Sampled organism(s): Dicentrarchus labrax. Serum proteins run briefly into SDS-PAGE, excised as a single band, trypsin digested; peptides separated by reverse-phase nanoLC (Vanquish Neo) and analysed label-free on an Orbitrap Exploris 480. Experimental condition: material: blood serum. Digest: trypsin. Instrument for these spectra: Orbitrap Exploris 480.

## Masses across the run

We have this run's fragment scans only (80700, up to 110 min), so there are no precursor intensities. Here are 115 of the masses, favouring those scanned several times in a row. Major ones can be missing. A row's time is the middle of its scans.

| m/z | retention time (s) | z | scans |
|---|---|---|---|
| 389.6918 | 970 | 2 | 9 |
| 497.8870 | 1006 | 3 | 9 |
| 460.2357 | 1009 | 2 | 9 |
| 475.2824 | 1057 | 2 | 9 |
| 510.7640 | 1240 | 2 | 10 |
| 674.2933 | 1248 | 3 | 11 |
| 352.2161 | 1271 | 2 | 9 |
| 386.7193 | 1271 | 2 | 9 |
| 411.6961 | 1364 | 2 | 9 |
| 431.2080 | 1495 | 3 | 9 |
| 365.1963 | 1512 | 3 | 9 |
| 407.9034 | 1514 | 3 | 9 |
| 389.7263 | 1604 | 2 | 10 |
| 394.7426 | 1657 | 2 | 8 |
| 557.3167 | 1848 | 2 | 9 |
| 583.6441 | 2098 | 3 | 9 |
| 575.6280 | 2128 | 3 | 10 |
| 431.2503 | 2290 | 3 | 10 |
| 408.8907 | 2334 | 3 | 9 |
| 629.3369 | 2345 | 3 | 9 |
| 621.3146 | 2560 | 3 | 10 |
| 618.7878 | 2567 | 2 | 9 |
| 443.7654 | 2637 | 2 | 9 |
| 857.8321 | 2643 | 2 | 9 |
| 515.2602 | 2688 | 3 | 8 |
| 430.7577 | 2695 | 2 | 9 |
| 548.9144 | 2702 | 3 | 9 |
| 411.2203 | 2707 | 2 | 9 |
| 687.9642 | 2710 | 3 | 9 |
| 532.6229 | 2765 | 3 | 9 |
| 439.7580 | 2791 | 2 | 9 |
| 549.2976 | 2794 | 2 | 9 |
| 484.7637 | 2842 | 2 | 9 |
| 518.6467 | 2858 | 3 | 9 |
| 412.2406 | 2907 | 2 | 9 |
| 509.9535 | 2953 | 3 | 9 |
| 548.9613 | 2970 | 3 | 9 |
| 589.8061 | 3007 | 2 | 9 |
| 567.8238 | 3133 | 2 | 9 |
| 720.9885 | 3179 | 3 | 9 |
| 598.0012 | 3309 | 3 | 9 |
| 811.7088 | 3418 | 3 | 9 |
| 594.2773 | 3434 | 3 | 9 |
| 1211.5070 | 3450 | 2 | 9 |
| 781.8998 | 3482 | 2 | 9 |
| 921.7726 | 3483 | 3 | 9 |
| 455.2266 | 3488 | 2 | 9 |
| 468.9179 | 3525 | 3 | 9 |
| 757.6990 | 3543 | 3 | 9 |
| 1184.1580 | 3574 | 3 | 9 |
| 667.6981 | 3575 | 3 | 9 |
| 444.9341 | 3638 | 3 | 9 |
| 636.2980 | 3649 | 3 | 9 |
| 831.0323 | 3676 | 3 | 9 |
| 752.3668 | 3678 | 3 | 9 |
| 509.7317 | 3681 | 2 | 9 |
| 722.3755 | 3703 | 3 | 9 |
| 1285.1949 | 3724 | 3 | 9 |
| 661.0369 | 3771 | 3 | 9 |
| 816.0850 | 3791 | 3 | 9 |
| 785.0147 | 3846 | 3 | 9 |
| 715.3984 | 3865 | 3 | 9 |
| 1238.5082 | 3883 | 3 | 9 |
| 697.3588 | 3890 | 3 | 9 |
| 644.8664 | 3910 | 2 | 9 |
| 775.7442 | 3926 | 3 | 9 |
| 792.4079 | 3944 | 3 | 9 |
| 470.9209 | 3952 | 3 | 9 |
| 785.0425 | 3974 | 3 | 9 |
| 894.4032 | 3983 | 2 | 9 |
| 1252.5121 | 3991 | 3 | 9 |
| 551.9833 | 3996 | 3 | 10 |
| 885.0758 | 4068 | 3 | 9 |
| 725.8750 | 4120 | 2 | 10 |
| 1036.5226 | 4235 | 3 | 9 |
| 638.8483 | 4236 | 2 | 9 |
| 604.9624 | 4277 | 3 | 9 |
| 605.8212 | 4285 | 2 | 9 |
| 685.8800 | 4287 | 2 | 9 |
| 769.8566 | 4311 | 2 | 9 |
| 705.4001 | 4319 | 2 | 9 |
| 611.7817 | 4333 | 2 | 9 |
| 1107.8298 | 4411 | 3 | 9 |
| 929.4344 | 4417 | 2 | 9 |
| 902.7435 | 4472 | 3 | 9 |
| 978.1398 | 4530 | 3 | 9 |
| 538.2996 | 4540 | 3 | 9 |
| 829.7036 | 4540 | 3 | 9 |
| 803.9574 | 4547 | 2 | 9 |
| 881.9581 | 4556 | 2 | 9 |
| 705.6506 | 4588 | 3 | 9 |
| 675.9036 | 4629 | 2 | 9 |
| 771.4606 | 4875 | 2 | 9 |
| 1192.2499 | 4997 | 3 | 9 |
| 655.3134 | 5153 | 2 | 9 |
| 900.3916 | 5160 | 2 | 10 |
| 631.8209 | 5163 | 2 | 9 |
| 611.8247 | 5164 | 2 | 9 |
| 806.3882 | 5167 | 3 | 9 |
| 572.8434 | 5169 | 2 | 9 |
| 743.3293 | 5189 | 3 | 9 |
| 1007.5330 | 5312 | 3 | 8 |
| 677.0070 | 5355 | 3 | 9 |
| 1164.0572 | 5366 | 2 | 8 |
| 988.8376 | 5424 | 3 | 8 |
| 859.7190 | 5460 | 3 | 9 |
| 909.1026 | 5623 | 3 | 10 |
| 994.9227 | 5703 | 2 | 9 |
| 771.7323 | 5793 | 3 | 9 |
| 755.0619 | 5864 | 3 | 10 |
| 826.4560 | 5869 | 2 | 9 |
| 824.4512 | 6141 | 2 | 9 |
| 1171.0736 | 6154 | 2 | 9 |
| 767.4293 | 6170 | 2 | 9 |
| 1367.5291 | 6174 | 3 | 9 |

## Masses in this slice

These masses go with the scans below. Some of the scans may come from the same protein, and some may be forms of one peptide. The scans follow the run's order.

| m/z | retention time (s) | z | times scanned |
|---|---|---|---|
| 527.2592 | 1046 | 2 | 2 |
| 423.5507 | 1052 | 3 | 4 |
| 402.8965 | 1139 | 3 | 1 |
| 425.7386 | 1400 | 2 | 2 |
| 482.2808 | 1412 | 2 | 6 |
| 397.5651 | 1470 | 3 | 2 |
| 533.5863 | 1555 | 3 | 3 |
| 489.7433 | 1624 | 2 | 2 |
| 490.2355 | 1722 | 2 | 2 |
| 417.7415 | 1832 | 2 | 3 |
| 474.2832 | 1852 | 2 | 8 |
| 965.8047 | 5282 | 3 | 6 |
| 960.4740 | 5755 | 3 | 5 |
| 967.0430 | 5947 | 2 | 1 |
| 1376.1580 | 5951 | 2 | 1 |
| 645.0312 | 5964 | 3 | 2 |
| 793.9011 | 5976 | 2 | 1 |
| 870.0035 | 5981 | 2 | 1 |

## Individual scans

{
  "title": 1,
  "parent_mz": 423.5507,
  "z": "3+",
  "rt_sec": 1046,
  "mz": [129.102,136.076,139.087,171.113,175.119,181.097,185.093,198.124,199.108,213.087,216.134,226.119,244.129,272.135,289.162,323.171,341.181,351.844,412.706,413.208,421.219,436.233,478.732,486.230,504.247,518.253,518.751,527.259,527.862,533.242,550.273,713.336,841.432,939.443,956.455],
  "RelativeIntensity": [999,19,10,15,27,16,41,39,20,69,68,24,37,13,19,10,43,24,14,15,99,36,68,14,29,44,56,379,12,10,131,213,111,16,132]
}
Best hit: SKPDKYNFNR (confident)
From: NTR domain-containing protein (A0A8C4F0G1)
Peak assignments: imm Y = 136.076, y1 = 175.119, internal PD-CO = 185.093, b2-H2O = 198.124, b2-NH3 = 199.108, internal PD = 213.087, b2 = 216.134, internal DK = 244.129, y2-NH3 = 272.135, y2 = 289.162, internal KPD = 341.181, y8+++ = 351.844, y6-NH3++ = 412.706, y6-NH3++ isotope = 413.208, y6++ = 421.219, y3 = 436.233, y7++ = 478.732, internal PDKY = 504.247, y8-H2O++ = 518.253, y8-NH3++ = 518.751, y8++ = 527.259, y4-NH3 = 533.242, y4 = 550.273, y5 = 713.336, y6 = 841.432, y7 = 956.455

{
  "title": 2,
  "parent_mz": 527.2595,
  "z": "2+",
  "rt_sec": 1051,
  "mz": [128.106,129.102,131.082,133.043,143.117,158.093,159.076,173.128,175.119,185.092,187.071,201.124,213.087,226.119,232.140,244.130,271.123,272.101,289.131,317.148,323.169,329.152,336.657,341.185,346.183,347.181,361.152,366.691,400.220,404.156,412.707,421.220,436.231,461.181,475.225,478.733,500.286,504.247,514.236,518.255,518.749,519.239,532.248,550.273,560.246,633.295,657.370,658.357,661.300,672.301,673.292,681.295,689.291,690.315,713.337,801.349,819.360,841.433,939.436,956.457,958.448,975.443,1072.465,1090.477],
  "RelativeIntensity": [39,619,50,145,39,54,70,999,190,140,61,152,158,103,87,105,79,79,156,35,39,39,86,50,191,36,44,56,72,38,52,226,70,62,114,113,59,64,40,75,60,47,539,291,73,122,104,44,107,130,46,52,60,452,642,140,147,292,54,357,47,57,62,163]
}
Against scan 1, this peptide measures about 215.13 Da lighter. Recurring here: that scan's y1, y3, y4, y5, y6, y6++, y7 and y7++.
Best hit: PDKYNFNR (confident)
From: NTR domain-containing protein (A0A8C4F0G1)
Peak assignments: y1-NH3 = 158.093, y1 = 175.119, a2 = 185.092, b2 = 213.087, b3-H2O = 323.169, b3 = 341.185, y6-NH3++ = 412.707, y6++ = 421.220, y3 = 436.231, y7++ = 478.733, b4 = 504.247, precursor-H2O++ = 518.255, precursor-NH3++ = 518.749, y4 = 550.273, y5 = 713.337, y6 = 841.433, y7-NH3 = 939.436, y7 = 956.457

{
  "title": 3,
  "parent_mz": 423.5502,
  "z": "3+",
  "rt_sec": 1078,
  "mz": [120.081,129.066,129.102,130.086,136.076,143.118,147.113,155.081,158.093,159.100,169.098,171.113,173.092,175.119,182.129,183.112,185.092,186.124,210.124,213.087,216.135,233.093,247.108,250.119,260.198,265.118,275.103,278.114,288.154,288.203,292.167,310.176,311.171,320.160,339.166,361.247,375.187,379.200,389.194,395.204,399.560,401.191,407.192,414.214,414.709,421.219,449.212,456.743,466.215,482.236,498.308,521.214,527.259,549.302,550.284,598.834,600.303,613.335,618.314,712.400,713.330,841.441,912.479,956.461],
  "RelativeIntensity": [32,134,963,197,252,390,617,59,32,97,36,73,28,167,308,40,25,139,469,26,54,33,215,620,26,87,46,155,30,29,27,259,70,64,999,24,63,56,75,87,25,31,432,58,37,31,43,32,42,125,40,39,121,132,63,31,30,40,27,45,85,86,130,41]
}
Same precursor as scan 1. The peaks in common include that scan's b2, y1, y5, y6, y6++, y7 and y8++.
Best hit: SKPDKYNFNR (probable)
From: NTR domain-containing protein (A0A8C4F0G1)
Peak assignments: imm F = 120.081, imm Y = 136.076, y1-NH3 = 158.093, y1 = 175.119, b2 = 216.135, y6++ = 421.219, b8-NH3++ = 482.236, y8++ = 527.259, y5 = 713.330, y6 = 841.441, y7 = 956.461

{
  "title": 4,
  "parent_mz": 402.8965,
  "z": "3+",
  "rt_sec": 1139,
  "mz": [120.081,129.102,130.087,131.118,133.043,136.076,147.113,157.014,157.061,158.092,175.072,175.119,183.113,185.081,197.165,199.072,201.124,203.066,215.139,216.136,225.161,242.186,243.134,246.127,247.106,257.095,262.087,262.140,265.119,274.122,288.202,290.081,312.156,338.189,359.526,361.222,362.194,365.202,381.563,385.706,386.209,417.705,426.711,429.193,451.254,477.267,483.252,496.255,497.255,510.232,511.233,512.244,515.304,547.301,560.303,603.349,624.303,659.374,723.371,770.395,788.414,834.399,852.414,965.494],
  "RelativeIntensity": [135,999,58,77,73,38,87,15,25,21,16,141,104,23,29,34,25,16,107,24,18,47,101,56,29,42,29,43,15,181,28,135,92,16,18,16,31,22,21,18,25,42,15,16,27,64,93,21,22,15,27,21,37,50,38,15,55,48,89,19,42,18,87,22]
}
Best hit: LKIEVM(ox)SKDK (confident)
From: NTR domain-containing protein (A0A8C4F0G1)
Peak assignments: y1-H2O = 129.102, y1-NH3 = 130.087, y1 = 147.113, b2-NH3 = 225.161, b2 = 242.186, y2 = 262.140, y9+++ = 365.202, precursor-CH4SO+++ = 381.563, y7-H2O++ = 417.705, y7++ = 426.711, y8-CH4SO++ = 451.254, y4 = 477.267, y8++ = 483.252, y9-CH4SO++ = 515.304, y9++ = 547.301, y5-CH4SO = 560.303, y5 = 624.303, y6-CH4SO = 659.374, y6 = 723.371, y7-CH4SO = 788.414, y7-H2O = 834.399, y7 = 852.414, y8 = 965.494

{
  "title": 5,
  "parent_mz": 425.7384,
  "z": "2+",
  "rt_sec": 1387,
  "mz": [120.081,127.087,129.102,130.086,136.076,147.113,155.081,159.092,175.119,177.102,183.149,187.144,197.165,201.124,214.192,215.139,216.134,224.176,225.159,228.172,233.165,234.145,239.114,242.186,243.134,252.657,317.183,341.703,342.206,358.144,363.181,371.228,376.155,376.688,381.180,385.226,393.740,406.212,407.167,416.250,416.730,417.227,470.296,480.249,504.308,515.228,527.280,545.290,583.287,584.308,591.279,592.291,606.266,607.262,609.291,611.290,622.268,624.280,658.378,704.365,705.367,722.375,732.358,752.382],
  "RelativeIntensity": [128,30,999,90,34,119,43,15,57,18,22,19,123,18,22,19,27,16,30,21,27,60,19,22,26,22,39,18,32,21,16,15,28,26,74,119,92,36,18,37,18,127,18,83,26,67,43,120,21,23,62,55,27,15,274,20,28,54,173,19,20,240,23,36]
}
Best hit: KIEVM(ox)SK (confident)
From: NTR domain-containing protein (A0A8C4F0G1)
Peak assignments: y1-H2O = 129.102, y1-NH3 = 130.086, y1 = 147.113, a2 = 214.192, y2-H2O = 216.134, b2-H2O = 224.176, b2-NH3 = 225.159, y2 = 234.145, b2 = 242.186, y3-CH4SO = 317.183, internal EVM(ox)-H2O = 358.144, b3 = 371.228, internal EVM(ox) = 376.155, y3 = 381.180, precursor-CH4SO++ = 393.740, y4-CH4SO = 416.250, precursor-H2O++ = 416.730, precursor-NH3++ = 417.227, b4 = 470.296, y4 = 480.249, y5-CH4SO = 545.290, y5-H2O = 591.279, y5 = 609.291, y6-CH4SO = 658.378, b6 = 704.365, y6 = 722.375

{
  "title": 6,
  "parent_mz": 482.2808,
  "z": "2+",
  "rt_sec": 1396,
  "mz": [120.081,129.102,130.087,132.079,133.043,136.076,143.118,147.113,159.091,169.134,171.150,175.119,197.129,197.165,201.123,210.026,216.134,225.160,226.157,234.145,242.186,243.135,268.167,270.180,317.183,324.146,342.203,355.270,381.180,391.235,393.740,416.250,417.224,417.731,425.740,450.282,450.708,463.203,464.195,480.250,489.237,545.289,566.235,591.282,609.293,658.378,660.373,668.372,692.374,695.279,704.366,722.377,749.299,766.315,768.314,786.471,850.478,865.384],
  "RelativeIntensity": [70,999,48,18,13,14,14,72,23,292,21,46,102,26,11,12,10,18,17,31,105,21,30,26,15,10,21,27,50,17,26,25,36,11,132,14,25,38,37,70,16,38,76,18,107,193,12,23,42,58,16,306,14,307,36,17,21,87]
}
Relative to scan 5, this peptide measures about 113.08 Da heavier. The peaks in common include that scan's y1, y2, y3, y4, y5 and y6. Shifted by that mass: scan 5's b2 to 355.270 (b3 here).
Best hit: LKIEVM(ox)SK (confident)
From: NTR domain-containing protein (A0A8C4F0G1)
Peak assignments: y1-H2O = 129.102, y1-NH3 = 130.087, y1 = 147.113, y2-H2O = 216.134, b2-NH3 = 225.160, y2 = 234.145, b2 = 242.186, y3-CH4SO = 317.183, internal IEV = 342.203, b3 = 355.270, y3 = 381.180, y7-CH4SO++ = 393.740, y4-CH4SO = 416.250, y7-NH3++ = 417.224, y7++ = 425.740, precursor-CH4SO++ = 450.282, y4 = 480.250, internal IEVM(ox) = 489.237, y5-H2O = 591.282, y5 = 609.293, y6-CH4SO = 658.378, y6-H2O = 704.366, y6 = 722.377, y7-CH4SO = 786.471, y7 = 850.478

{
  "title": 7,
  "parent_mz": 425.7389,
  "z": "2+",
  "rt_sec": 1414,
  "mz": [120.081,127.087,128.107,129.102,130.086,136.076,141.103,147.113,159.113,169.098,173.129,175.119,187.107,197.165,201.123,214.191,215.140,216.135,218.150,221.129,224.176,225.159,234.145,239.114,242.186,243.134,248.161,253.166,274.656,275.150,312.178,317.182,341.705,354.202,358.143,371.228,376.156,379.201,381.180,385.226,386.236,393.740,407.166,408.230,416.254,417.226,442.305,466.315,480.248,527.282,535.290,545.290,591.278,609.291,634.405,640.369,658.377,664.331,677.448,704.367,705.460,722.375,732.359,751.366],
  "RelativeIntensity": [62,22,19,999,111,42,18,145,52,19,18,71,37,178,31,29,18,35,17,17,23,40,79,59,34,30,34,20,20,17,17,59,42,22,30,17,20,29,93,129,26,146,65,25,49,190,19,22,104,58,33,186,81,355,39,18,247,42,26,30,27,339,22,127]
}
The same precursor as scan 5 and at about the same time. Recurring here: that scan's b3, b6, y1, y2, y3, y4, y5 and y6.
Best hit: KIEVM(ox)SK (confident)
From: NTR domain-containing protein (A0A8C4F0G1)
Peak assignments: y1-H2O = 129.102, y1-NH3 = 130.086, y1 = 147.113, a2 = 214.191, y2-H2O = 216.135, b2-H2O = 224.176, b2-NH3 = 225.159, y2 = 234.145, b2 = 242.186, y3-CH4SO = 317.182, b3-NH3 = 354.202, internal EVM(ox)-H2O = 358.143, b3 = 371.228, internal EVM(ox) = 376.156, y3 = 381.180, precursor-CH4SO++ = 393.740, y4-CH4SO = 416.254, precursor-NH3++ = 417.226, y4 = 480.248, y5-CH4SO = 545.290, y5-H2O = 591.278, y5 = 609.291, b6-CH4SO = 640.369, y6-CH4SO = 658.377, b6 = 704.367, y6 = 722.375

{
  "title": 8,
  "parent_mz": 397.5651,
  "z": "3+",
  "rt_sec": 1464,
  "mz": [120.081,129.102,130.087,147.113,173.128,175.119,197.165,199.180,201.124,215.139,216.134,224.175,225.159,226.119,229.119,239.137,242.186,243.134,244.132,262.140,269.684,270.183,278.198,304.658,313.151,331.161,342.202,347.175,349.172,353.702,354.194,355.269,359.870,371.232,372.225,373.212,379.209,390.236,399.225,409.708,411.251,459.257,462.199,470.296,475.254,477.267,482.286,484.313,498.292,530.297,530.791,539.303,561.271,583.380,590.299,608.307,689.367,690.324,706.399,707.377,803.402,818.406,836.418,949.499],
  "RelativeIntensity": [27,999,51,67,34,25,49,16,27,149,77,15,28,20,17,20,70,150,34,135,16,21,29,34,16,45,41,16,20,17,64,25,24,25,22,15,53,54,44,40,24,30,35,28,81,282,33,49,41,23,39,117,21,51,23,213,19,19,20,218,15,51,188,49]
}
Against scan 4, this peptide measures about 15.99 Da lighter. Shared peaks include that scan's b2, y1, y2 and y4. Moved by the same mass, divided by the ion's charge: that scan's y5 to 608.307, y6 to 707.377, y7 to 836.418, y8 to 949.499, y8++ to 475.254.
Best hit: LKIEVMSKDK (confident)
From: NTR domain-containing protein (A0A8C4F0G1)
Peak assignments: y1-H2O = 129.102, y1-NH3 = 130.087, y1 = 147.113, internal EV-CO = 201.124, internal IE-CO = 215.139, internal SK = 216.134, b2-H2O = 224.175, b2-NH3 = 225.159, internal EV = 229.119, y4++ = 239.137, b2 = 242.186, internal IE = 243.134, y2-H2O = 244.132, y2 = 262.140, y5++ = 304.658, internal SKD-H2O = 313.151, internal SKD = 331.161, internal IEV = 342.202, internal MSK = 347.175, y6++ = 354.194, b3 = 355.269, y9+++ = 359.870, y3-H2O = 372.225, y3-NH3 = 373.212, y3 = 390.236, y7-H2O++ = 409.708, y4-H2O = 459.257, internal MSKD = 462.199, internal KIEV = 470.296, y8++ = 475.254, y4 = 477.267, b4 = 484.313, y9-H2O++ = 530.297, y9-NH3++ = 530.791, y9++ = 539.303, b5 = 583.380, y5-H2O = 590.299, y5 = 608.307, y6-H2O = 689.367, y6 = 707.377, y7-H2O = 818.406, y7 = 836.418, y8 = 949.499

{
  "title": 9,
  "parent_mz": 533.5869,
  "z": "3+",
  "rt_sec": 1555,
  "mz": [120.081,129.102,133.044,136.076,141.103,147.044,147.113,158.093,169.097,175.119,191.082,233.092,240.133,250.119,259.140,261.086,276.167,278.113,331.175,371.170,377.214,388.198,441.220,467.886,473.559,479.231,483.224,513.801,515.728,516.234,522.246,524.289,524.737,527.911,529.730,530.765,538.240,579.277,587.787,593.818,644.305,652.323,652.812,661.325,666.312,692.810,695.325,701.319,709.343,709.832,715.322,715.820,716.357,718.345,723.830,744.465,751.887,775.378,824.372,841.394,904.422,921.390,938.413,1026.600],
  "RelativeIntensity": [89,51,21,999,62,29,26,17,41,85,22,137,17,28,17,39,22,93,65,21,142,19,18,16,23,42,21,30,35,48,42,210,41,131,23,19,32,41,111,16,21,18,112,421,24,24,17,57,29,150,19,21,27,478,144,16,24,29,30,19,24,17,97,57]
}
Best hit: YNFNRENHFTTR (confident)
From: NTR domain-containing protein (A0A8C4F0G1)
Peak assignments: imm F = 120.081, imm Y = 136.076, y1-NH3 = 158.093, y1 = 175.119, a2 = 250.119, y2-NH3 = 259.140, b2-NH3 = 261.086, y2 = 276.167, b2 = 278.113, y5++ = 331.175, y3 = 377.214, y6++ = 388.198, y10+++ = 441.220, y11+++ = 479.231, y4 = 524.289, precursor-NH3+++ = 527.911, b8-NH3++ = 529.730, y8++ = 530.765, b8++ = 538.240, y9-NH3++ = 579.277, y9++ = 587.787, y10-H2O++ = 652.323, y10-NH3++ = 652.812, y10++ = 661.325, b5 = 695.325, y11-H2O++ = 709.343, y11-NH3++ = 709.832, y11++ = 718.345, y6 = 775.378, b6 = 824.372, y7 = 904.422, b7-NH3 = 921.390, b7 = 938.413

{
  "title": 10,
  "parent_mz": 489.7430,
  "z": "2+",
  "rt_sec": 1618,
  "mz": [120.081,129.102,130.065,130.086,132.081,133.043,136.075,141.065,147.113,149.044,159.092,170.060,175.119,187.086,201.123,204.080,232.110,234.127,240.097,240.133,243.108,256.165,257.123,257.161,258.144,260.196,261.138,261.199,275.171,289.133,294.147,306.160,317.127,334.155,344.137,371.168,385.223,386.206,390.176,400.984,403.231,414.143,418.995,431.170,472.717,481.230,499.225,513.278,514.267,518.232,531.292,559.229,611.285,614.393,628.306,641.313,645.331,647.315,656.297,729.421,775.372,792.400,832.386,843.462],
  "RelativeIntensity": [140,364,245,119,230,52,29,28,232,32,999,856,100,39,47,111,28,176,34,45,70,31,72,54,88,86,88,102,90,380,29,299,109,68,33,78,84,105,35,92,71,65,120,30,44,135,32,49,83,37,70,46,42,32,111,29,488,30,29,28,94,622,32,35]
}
Best hit: WFNQQQK (confident)
From: NTR domain-containing protein (A0A8C4F0G1)
Peak assignments: imm F = 120.081, y1-H2O = 129.102, y1-NH3 = 130.086, y1 = 147.113, imm W = 159.092, internal NQ = 243.108, internal QQ = 257.123, y2-H2O = 257.161, y2-NH3 = 258.144, y2 = 275.171, a2 = 306.160, b2 = 334.155, internal NQQ = 371.168, y3-NH3 = 386.206, internal FNQ = 390.176, y3 = 403.231, b3-NH3 = 431.170, precursor-NH3++ = 481.230, internal NQQQ = 499.225, y4-H2O = 513.278, y4-NH3 = 514.267, internal FNQQ = 518.232, y4 = 531.292, b4-NH3 = 559.229, y5-NH3 = 628.306, y5 = 645.331, y6-NH3 = 775.372, y6 = 792.400

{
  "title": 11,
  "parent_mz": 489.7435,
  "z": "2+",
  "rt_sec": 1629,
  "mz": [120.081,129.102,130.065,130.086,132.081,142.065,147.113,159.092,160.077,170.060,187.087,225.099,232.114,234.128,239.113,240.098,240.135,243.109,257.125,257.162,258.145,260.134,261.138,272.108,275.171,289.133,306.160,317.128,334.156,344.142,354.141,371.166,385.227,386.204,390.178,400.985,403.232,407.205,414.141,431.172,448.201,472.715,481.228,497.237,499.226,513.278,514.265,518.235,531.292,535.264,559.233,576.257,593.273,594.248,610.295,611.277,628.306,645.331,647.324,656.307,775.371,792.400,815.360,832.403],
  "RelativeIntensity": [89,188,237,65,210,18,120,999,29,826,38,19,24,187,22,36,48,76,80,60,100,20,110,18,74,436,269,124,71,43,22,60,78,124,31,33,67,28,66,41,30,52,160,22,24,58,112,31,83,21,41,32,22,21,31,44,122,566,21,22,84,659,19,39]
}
Same precursor as scan 10 and at about the same time. Recurring here: scan 10's b2, y1, y2, y3, y4, y5 and y6.
Best hit: WFNQQQK (confident)
From: NTR domain-containing protein (A0A8C4F0G1)
Peak assignments: imm F = 120.081, y1-H2O = 129.102, y1-NH3 = 130.086, y1 = 147.113, imm W = 159.092, internal NQ = 243.109, internal QQ = 257.125, y2-H2O = 257.162, y2-NH3 = 258.145, y2 = 275.171, a2 = 306.160, b2 = 334.156, internal NQQ = 371.166, y3-NH3 = 386.204, internal FNQ = 390.178, y3 = 403.232, b3-NH3 = 431.172, b3 = 448.201, precursor-NH3++ = 481.228, internal NQQQ = 499.226, y4-H2O = 513.278, y4-NH3 = 514.265, internal FNQQ = 518.235, y4 = 531.292, b4-NH3 = 559.233, b4 = 576.257, y5-NH3 = 628.306, y5 = 645.331, y6-NH3 = 775.371, y6 = 792.400, b6-NH3 = 815.360

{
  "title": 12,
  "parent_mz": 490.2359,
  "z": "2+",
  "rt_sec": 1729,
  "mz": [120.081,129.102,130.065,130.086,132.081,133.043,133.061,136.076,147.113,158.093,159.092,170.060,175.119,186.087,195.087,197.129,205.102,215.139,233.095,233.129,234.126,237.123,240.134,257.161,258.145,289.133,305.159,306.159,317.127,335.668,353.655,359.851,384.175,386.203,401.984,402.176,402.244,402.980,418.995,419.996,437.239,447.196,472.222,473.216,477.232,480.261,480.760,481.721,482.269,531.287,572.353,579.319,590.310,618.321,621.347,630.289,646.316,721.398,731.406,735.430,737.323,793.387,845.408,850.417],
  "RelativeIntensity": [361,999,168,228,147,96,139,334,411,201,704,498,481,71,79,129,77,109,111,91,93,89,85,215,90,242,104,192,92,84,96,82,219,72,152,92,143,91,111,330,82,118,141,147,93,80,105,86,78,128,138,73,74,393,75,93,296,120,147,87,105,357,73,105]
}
Relative to scan 11, this peptide measures about 0.98 Da heavier. Shared peaks include scan 11's y1 and y4. Moved by the same mass: scan 11's y5 to 646.316, y6 to 793.387.
Best hit: WFN(deam)QQQK (probable)
From: NTR domain-containing protein (A0A8C4F0G1)
Peak assignments: imm F = 120.081, y1-H2O = 129.102, y1-NH3 = 130.086, y1 = 147.113, imm W = 159.092, y2-H2O = 257.161, y2-NH3 = 258.145, a2 = 306.159, y3-NH3 = 386.203, precursor-NH3++ = 481.721, y4 = 531.287, y5 = 646.316, y6 = 793.387

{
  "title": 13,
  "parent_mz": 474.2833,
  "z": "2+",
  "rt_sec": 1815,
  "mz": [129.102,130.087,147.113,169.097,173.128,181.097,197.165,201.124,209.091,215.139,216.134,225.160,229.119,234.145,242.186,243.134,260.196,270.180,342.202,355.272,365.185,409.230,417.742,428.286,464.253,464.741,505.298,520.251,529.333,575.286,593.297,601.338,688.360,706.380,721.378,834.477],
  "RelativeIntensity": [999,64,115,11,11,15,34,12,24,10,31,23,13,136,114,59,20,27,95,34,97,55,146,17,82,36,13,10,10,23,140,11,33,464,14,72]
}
Compared with scan 6, this peptide measures about 16.00 Da lighter. Shared peaks include scan 6's b2, b3, y1 and y2. Shifted by that mass: that scan's y3 to 365.185, y4 to 464.253, y5 to 593.297, y6 to 706.380, y7 to 834.477.
Best hit: LKIEVMSK (confident)
From: NTR domain-containing protein (A0A8C4F0G1)
Peak assignments: y1-H2O = 129.102, y1-NH3 = 130.087, y1 = 147.113, internal EV-CO = 201.124, internal IE-CO = 215.139, y2-H2O = 216.134, b2-NH3 = 225.160, internal EV = 229.119, y2 = 234.145, b2 = 242.186, internal IE = 243.134, internal IEV = 342.202, b3 = 355.272, y3 = 365.185, y7-NH3++ = 409.230, y7++ = 417.742, y4 = 464.253, y5-H2O = 575.286, y5 = 593.297, y6 = 706.380, y7 = 834.477

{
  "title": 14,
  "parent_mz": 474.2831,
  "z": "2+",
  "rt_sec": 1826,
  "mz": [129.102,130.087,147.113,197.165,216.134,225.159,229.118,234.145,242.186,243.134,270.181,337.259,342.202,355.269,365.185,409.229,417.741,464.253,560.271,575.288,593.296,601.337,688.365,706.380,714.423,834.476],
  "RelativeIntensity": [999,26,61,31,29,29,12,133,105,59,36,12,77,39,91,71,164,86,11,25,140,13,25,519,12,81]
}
The same precursor as scan 13 and at about the same time. Shared peaks include scan 13's y1, y2, y3, y4, y5, y6, y7 and y7++.
Best hit: LKIEVMSK (confident)
From: NTR domain-containing protein (A0A8C4F0G1)
Peak assignments: y1-H2O = 129.102, y1-NH3 = 130.087, y1 = 147.113, y2-H2O = 216.134, b2-NH3 = 225.159, internal EV = 229.118, y2 = 234.145, b2 = 242.186, internal IE = 243.134, b3-H2O = 337.259, internal IEV = 342.202, b3 = 355.269, y3 = 365.185, y7-NH3++ = 409.229, y7++ = 417.741, y4 = 464.253, y5-H2O = 575.288, y5 = 593.296, y6-H2O = 688.365, y6 = 706.380, b6 = 714.423, y7 = 834.476

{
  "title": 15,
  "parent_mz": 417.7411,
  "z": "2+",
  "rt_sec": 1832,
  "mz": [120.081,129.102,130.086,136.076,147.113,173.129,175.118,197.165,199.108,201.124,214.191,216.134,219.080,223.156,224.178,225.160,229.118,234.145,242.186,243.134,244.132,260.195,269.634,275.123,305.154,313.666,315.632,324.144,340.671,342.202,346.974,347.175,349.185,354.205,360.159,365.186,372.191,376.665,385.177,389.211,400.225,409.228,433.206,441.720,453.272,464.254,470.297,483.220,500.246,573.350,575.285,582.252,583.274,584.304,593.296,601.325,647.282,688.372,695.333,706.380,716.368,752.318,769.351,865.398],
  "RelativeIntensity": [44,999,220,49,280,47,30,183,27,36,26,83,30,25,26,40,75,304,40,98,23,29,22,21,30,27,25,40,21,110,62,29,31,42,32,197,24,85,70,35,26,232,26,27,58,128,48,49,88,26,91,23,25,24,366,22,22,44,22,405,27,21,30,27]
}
Against scan 5, this peptide measures about 15.99 Da lighter. Shared peaks include scan 5's b2, b4, y1 and y2. Moved by the same mass: scan 5's b6 to 688.372, y3 to 365.186, y4 to 464.254, y5 to 593.296, y6 to 706.380.
Best hit: KIEVMSK (confident)
From: NTR domain-containing protein (A0A8C4F0G1)
Peak assignments: y1-H2O = 129.102, y1-NH3 = 130.086, y1 = 147.113, internal EV-CO = 201.124, a2 = 214.191, y2-H2O = 216.134, internal MS = 219.080, b2-H2O = 224.178, b2-NH3 = 225.160, internal EV = 229.118, y2 = 234.145, b2 = 242.186, internal IE = 243.134, internal IEV = 342.202, y3-H2O = 347.175, b3-NH3 = 354.205, internal EVM = 360.159, y3 = 365.186, precursor-NH3++ = 409.228, b4-NH3 = 453.272, y4 = 464.254, b4 = 470.297, y5-H2O = 575.285, y5 = 593.296, b6 = 688.372, y6 = 706.380

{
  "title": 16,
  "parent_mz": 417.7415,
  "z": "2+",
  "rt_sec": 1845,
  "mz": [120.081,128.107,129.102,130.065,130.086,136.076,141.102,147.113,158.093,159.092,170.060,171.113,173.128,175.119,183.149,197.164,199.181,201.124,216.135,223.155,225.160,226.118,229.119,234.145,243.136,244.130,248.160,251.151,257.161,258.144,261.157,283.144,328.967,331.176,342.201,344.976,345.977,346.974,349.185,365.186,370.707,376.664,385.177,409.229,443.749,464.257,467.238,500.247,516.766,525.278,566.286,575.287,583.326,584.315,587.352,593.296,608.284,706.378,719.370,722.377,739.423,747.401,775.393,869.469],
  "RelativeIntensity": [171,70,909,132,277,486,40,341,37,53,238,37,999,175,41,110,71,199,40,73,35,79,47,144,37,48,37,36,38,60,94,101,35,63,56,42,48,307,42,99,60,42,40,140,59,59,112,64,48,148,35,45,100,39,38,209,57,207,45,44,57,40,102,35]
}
Same precursor as scan 15 and at about the same time. Recurring here: that scan's y1, y2, y3, y4, y5 and y6.
Best hit: KIEVMSK (confident)
From: NTR domain-containing protein (A0A8C4F0G1)
Peak assignments: y1-H2O = 129.102, y1-NH3 = 130.086, y1 = 147.113, y2-H2O = 216.135, b2-NH3 = 225.160, y2 = 234.145, internal IEV = 342.201, y3 = 365.186, precursor-NH3++ = 409.229, y4 = 464.257, y5-H2O = 575.287, b5-H2O = 583.326, b5-NH3 = 584.315, y5 = 593.296, y6 = 706.378

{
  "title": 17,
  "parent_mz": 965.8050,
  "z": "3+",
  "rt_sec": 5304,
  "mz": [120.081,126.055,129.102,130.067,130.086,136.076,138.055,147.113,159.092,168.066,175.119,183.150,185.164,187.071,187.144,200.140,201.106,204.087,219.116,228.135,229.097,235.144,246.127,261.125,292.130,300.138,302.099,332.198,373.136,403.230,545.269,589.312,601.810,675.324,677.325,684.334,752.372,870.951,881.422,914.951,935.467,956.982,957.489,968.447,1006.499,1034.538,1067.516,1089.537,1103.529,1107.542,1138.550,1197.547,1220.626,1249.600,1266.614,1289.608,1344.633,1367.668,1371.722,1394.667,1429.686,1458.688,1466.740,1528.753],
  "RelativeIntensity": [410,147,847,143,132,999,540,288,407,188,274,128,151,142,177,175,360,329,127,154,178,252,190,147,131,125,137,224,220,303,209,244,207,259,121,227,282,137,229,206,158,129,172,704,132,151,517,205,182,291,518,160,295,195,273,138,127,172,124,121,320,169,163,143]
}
Best hit: KVGGGYGSTQATIM(ox)VYQAVSEYWANAK (confident)
From: NTR domain-containing protein (A0A8C4F0G1)
Peak assignments: y1-H2O = 129.102, y1-NH3 = 130.086, imm Y = 136.076, y1 = 147.113, imm W = 159.092, y2-H2O = 200.140, internal IM(ox) = 261.125, internal YQ = 292.130, y3 = 332.198, y4 = 403.230, b6-NH3 = 545.269, y5 = 589.312, b13-H2O++ = 601.810, b14-H2O++ = 675.324, b14++ = 684.334, y6 = 752.372, y7 = 881.422, b18++ = 914.951, b10 = 935.467, y8 = 968.447, b11 = 1006.499, y9 = 1067.516, b12-H2O = 1089.537, b12 = 1107.542, y10 = 1138.550, b13 = 1220.626, y11-NH3 = 1249.600, y11 = 1266.614, b14 = 1367.668, y12 = 1429.686, b15 = 1466.740, y13 = 1528.753

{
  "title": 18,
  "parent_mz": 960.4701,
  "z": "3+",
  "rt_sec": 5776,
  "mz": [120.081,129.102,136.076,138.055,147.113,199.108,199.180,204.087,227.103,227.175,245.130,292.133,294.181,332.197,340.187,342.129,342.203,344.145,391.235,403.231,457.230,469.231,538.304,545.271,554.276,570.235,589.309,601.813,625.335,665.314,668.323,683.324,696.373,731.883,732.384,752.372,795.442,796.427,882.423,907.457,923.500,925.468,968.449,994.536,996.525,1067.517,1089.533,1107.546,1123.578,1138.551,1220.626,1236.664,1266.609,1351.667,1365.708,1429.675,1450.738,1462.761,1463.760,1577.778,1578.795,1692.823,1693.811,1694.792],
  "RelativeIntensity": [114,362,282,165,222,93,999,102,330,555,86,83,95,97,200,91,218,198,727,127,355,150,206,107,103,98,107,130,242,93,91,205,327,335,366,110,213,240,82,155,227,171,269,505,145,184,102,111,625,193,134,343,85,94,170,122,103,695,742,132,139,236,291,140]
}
Relative to scan 17, this peptide measures about 16.00 Da lighter. The peaks in common include that scan's y4, y5, y6, y8, y9, y10, y11 and y12. Shifted by that mass: scan 17's b14 to 1351.667, b15 to 1450.738.
Best hit: KVGGGYGSTQATIMVYQAVSEYWANAK (confident)
From: NTR domain-containing protein (A0A8C4F0G1)
Peak assignments: y1-H2O = 129.102, imm Y = 136.076, y1 = 147.113, y3 = 332.197, y4 = 403.231, b6-NH3 = 545.271, b12++ = 554.276, y5 = 589.309, b13-H2O++ = 601.813, y6 = 752.372, y8 = 968.449, y9 = 1067.517, b12-H2O = 1089.533, b12 = 1107.546, y10 = 1138.551, b13 = 1220.626, y11 = 1266.609, b14 = 1351.667, y12 = 1429.675, b15 = 1450.738

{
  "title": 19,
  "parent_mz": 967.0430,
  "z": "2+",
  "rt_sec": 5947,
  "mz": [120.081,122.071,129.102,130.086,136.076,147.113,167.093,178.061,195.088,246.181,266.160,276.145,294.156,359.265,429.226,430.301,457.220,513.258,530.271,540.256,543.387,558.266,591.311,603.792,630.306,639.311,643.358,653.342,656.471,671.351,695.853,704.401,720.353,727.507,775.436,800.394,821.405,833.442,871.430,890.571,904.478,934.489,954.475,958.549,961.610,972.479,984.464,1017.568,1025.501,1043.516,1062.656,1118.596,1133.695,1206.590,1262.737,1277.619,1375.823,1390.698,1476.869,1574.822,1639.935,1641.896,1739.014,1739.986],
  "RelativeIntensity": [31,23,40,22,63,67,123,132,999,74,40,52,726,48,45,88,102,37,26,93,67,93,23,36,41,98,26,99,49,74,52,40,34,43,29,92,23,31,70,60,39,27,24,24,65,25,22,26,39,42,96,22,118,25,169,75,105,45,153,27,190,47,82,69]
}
Best hit: GHVYTLEATAYALLALVK (confident)
From: NTR domain-containing protein (A0A8C4F0G1)
Peak assignments: y1-H2O = 129.102, y1-NH3 = 130.086, imm Y = 136.076, y1 = 147.113, a2 = 167.093, b2 = 195.088, y2 = 246.181, a3 = 266.160, b3-H2O = 276.145, b3 = 294.156, y3 = 359.265, a4 = 429.226, y4 = 430.301, b4 = 457.220, b10-H2O++ = 513.258, a5 = 530.271, b5-H2O = 540.256, y5 = 543.387, b5 = 558.266, b11++ = 603.792, b12-H2O++ = 630.306, b12++ = 639.311, a6 = 643.358, b6-H2O = 653.342, y6 = 656.471, b6 = 671.351, b13++ = 695.853, y7 = 727.507, b7 = 800.394, b8 = 871.430, y8 = 890.571, b9-H2O = 954.475, y9 = 961.610, b9 = 972.479, b10-H2O = 1025.501, b10 = 1043.516, y10 = 1062.656, y11 = 1133.695, b11 = 1206.590, y12 = 1262.737, b12 = 1277.619, y13 = 1375.823, b13 = 1390.698, y14 = 1476.869, b15 = 1574.822, y15 = 1639.935, y16 = 1739.014

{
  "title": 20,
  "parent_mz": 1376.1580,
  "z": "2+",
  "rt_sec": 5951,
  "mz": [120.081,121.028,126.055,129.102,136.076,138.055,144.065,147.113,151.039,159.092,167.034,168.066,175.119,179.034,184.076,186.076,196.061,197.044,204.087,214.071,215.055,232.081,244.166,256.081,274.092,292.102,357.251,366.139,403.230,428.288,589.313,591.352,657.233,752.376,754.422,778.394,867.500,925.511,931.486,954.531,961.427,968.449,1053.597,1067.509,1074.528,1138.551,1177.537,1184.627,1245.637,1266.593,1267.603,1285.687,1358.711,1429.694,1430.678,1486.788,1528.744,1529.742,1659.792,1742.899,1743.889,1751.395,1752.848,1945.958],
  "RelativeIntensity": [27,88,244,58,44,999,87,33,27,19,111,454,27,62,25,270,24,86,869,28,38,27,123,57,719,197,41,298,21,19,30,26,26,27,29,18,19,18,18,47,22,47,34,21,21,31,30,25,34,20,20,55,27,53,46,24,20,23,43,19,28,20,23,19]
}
Relative to scan 18, this peptide measures about 128.09 Da lighter. The peaks in common include that scan's y4, y5, y6, y8, y9, y10, y11 and y12.
Best hit: VGGGYGSTQATIMVYQAVSEYWANAK (probable)
From: NTR domain-containing protein (A0A8C4F0G1)
Peak assignments: a2 = 129.102, imm Y = 136.076, y1 = 147.113, imm W = 159.092, y4 = 403.230, y5 = 589.313, y6 = 752.376, b11-H2O = 961.427, y8 = 968.449, y9 = 1067.509, b12-H2O = 1074.528, y10 = 1138.551, y11 = 1266.593, y11 isotope = 1267.603, y12 = 1429.694, y13 = 1528.744, y13 isotope = 1529.742, y14 = 1659.792

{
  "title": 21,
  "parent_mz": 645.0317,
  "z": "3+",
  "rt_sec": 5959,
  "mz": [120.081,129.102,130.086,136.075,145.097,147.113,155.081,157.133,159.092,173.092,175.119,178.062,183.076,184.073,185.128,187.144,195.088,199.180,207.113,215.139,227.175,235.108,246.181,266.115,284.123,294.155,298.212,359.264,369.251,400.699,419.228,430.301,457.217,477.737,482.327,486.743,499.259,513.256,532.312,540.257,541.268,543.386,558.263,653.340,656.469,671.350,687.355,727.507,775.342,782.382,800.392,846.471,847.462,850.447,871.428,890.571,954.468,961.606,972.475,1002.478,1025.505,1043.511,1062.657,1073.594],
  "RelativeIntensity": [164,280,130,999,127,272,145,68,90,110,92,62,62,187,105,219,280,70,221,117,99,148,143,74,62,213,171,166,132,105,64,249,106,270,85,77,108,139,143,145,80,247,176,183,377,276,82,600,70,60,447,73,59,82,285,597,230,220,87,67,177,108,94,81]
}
The same neutral mass as scan 19, at another charge and at about the same time. The peaks in common include scan 19's y3, y4, y5, y6, y7, y8, y9 and y10.
Best hit: GHVYTLEATAYALLALVK (confident)
From: NTR domain-containing protein (A0A8C4F0G1)
Peak assignments: y1-H2O = 129.102, y1-NH3 = 130.086, imm Y = 136.075, internal AT-CO = 145.097, y1 = 147.113, internal AT-H2O = 155.081, internal AL-CO = 157.133, internal AT = 173.092, internal AL = 185.128, internal TL-CO = 187.144, b2 = 195.088, internal LL-CO = 199.180, internal AY-CO = 207.113, internal TL = 215.139, internal LL = 227.175, internal AY = 235.108, y2 = 246.181, b3 = 294.155, internal ALL = 298.212, y3 = 359.264, internal ALLA = 369.251, b7++ = 400.699, internal AYAL = 419.228, y4 = 430.301, b4 = 457.217, b9-H2O++ = 477.737, b9++ = 486.743, b10-H2O++ = 513.256, b5-H2O = 540.257, y5 = 543.386, b5 = 558.263, b6-H2O = 653.340, y6 = 656.469, b6 = 671.350, y7 = 727.507, b7-H2O = 782.382, b7 = 800.392, b8 = 871.428, y8 = 890.571, b9-H2O = 954.468, y9 = 961.606, b9 = 972.475, b10-H2O = 1025.505, b10 = 1043.511, y10 = 1062.657

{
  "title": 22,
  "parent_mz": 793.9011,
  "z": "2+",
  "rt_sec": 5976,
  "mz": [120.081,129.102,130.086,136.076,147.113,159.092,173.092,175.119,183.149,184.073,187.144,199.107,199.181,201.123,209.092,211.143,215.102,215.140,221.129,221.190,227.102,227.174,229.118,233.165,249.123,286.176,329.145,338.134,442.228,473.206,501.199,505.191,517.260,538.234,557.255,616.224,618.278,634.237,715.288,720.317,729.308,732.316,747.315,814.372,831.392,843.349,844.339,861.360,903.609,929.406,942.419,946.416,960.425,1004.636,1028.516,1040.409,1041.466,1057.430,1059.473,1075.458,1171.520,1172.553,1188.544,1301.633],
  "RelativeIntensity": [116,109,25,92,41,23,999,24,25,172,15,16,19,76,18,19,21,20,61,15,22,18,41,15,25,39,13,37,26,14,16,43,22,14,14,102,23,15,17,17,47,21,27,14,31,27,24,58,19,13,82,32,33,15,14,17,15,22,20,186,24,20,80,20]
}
Best hit: EPEYDLNVDILLPG (confident)
From: NTR domain-containing protein (A0A8C4F0G1)
Peak assignments: imm Y = 136.076, y2 = 173.092, internal LP-CO = 183.149, a2 = 199.107, internal IL-CO = 199.181, internal DL-CO = 201.123, b2-H2O = 209.092, internal LP = 211.143, internal VD = 215.102, b2 = 227.102, internal IL = 227.174, internal DL = 229.118, y3 = 286.176, internal NVD = 329.145, b3-H2O = 338.134, internal DLNV = 442.228, b4-H2O = 501.199, internal PEYD = 505.191, b5-H2O = 616.224, internal PEYDL = 618.278, b5 = 634.237, b6-H2O = 729.308, internal PEYDLN = 732.316, b6 = 747.315, b7-H2O = 843.349, b7-NH3 = 844.339, b7 = 861.360, b8-H2O = 942.419, b8 = 960.425, b9-H2O = 1057.430, b9 = 1075.458, b10-NH3 = 1171.520, b10 = 1188.544, b11 = 1301.633

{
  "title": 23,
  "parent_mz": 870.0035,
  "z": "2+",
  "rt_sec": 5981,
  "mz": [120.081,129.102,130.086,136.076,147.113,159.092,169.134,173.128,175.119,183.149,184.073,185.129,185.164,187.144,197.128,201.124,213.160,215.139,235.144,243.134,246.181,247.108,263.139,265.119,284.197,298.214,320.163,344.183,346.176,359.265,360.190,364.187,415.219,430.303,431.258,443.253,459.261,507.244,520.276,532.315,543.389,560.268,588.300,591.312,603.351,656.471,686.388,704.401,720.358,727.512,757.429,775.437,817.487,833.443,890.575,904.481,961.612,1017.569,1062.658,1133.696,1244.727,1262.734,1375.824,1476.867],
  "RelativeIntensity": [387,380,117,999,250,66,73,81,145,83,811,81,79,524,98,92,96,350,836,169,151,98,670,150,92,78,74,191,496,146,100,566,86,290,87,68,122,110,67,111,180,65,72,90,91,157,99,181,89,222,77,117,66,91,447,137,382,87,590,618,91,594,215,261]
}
Compared with scan 19, the neutral mass is about 194.08 Da lighter. Recurring here: that scan's y7, y8, y9, y10, y11, y12, y13 and y14. Shifted by that mass: that scan's b4 to 263.139 (b2 here), b5 to 364.187 (b3 here).
Best hit: VYTLEATAYALLALVK (confident)
From: NTR domain-containing protein (A0A8C4F0G1)
Peak assignments: y1-H2O = 129.102, y1-NH3 = 130.086, imm Y = 136.076, y1 = 147.113, internal AL = 185.129, internal LV-CO = 185.164, internal TL-CO = 187.144, internal TL-H2O = 197.128, internal LV = 213.160, internal TL = 215.139, a2 = 235.144, internal LE = 243.134, y2 = 246.181, internal YT-H2O = 247.108, b2 = 263.139, internal YT = 265.119, internal ALV = 284.197, internal ALL = 298.214, internal TLE = 344.183, b3-H2O = 346.176, y3 = 359.265, b3 = 364.187, internal TLEA = 415.219, y4 = 430.303, b4-H2O = 459.261, internal YTLE = 507.244, y5 = 543.389, b5-H2O = 588.300, y6 = 656.471, y7 = 727.512, y8 = 890.575, y9 = 961.612, y10 = 1062.658, y11 = 1133.696, y12-H2O = 1244.727, y12 = 1262.734, y13 = 1375.824, y14 = 1476.867

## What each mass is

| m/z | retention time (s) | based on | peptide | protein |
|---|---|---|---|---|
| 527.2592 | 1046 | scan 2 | PDKYNFNR | NTR domain-containing protein (A0A8C4F0G1) |
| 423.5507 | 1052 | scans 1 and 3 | SKPDKYNFNR | NTR domain-containing protein (A0A8C4F0G1) |
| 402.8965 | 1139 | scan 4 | LKIEVM(ox)SKDK | NTR domain-containing protein (A0A8C4F0G1) |
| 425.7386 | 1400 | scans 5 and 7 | KIEVM(ox)SK | NTR domain-containing protein (A0A8C4F0G1) |
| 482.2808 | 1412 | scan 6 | LKIEVM(ox)SK | NTR domain-containing protein (A0A8C4F0G1) |
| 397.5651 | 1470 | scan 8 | LKIEVMSKDK | NTR domain-containing protein (A0A8C4F0G1) |
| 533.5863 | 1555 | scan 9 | YNFNRENHFTTR | NTR domain-containing protein (A0A8C4F0G1) |
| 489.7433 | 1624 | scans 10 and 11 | WFNQQQK | NTR domain-containing protein (A0A8C4F0G1) |
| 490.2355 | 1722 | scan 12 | WFN(deam)QQQK | NTR domain-containing protein (A0A8C4F0G1) |
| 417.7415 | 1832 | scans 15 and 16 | KIEVMSK | NTR domain-containing protein (A0A8C4F0G1) |
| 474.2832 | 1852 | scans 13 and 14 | LKIEVMSK | NTR domain-containing protein (A0A8C4F0G1) |
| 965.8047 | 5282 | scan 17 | KVGGGYGSTQATIM(ox)VYQAVSEYWANAK | NTR domain-containing protein (A0A8C4F0G1) |
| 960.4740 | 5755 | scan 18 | KVGGGYGSTQATIMVYQAVSEYWANAK | NTR domain-containing protein (A0A8C4F0G1) |
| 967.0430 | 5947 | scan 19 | GHVYTLEATAYALLALVK | NTR domain-containing protein (A0A8C4F0G1) |
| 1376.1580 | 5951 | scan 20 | VGGGYGSTQATIMVYQAVSEYWANAK | NTR domain-containing protein (A0A8C4F0G1) |
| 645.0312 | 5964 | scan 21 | GHVYTLEATAYALLALVK | NTR domain-containing protein (A0A8C4F0G1) |
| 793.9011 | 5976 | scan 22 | EPEYDLNVDILLPG | NTR domain-containing protein (A0A8C4F0G1) |
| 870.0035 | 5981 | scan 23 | VYTLEATAYALLALVK | NTR domain-containing protein (A0A8C4F0G1) |

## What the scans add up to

- Scans 1, 2, 3, 4, 5, 6, 7, 8, 9, 10, 11, 12, 13, 14, 15, 16, 17, 18, 19, 20, 21, 22 and 23: 12 peptides of NTR domain-containing protein (A0A8C4F0G1). These scans cover residues 27-44, 57-103, 105-121 and 184-193 of its 425 residues.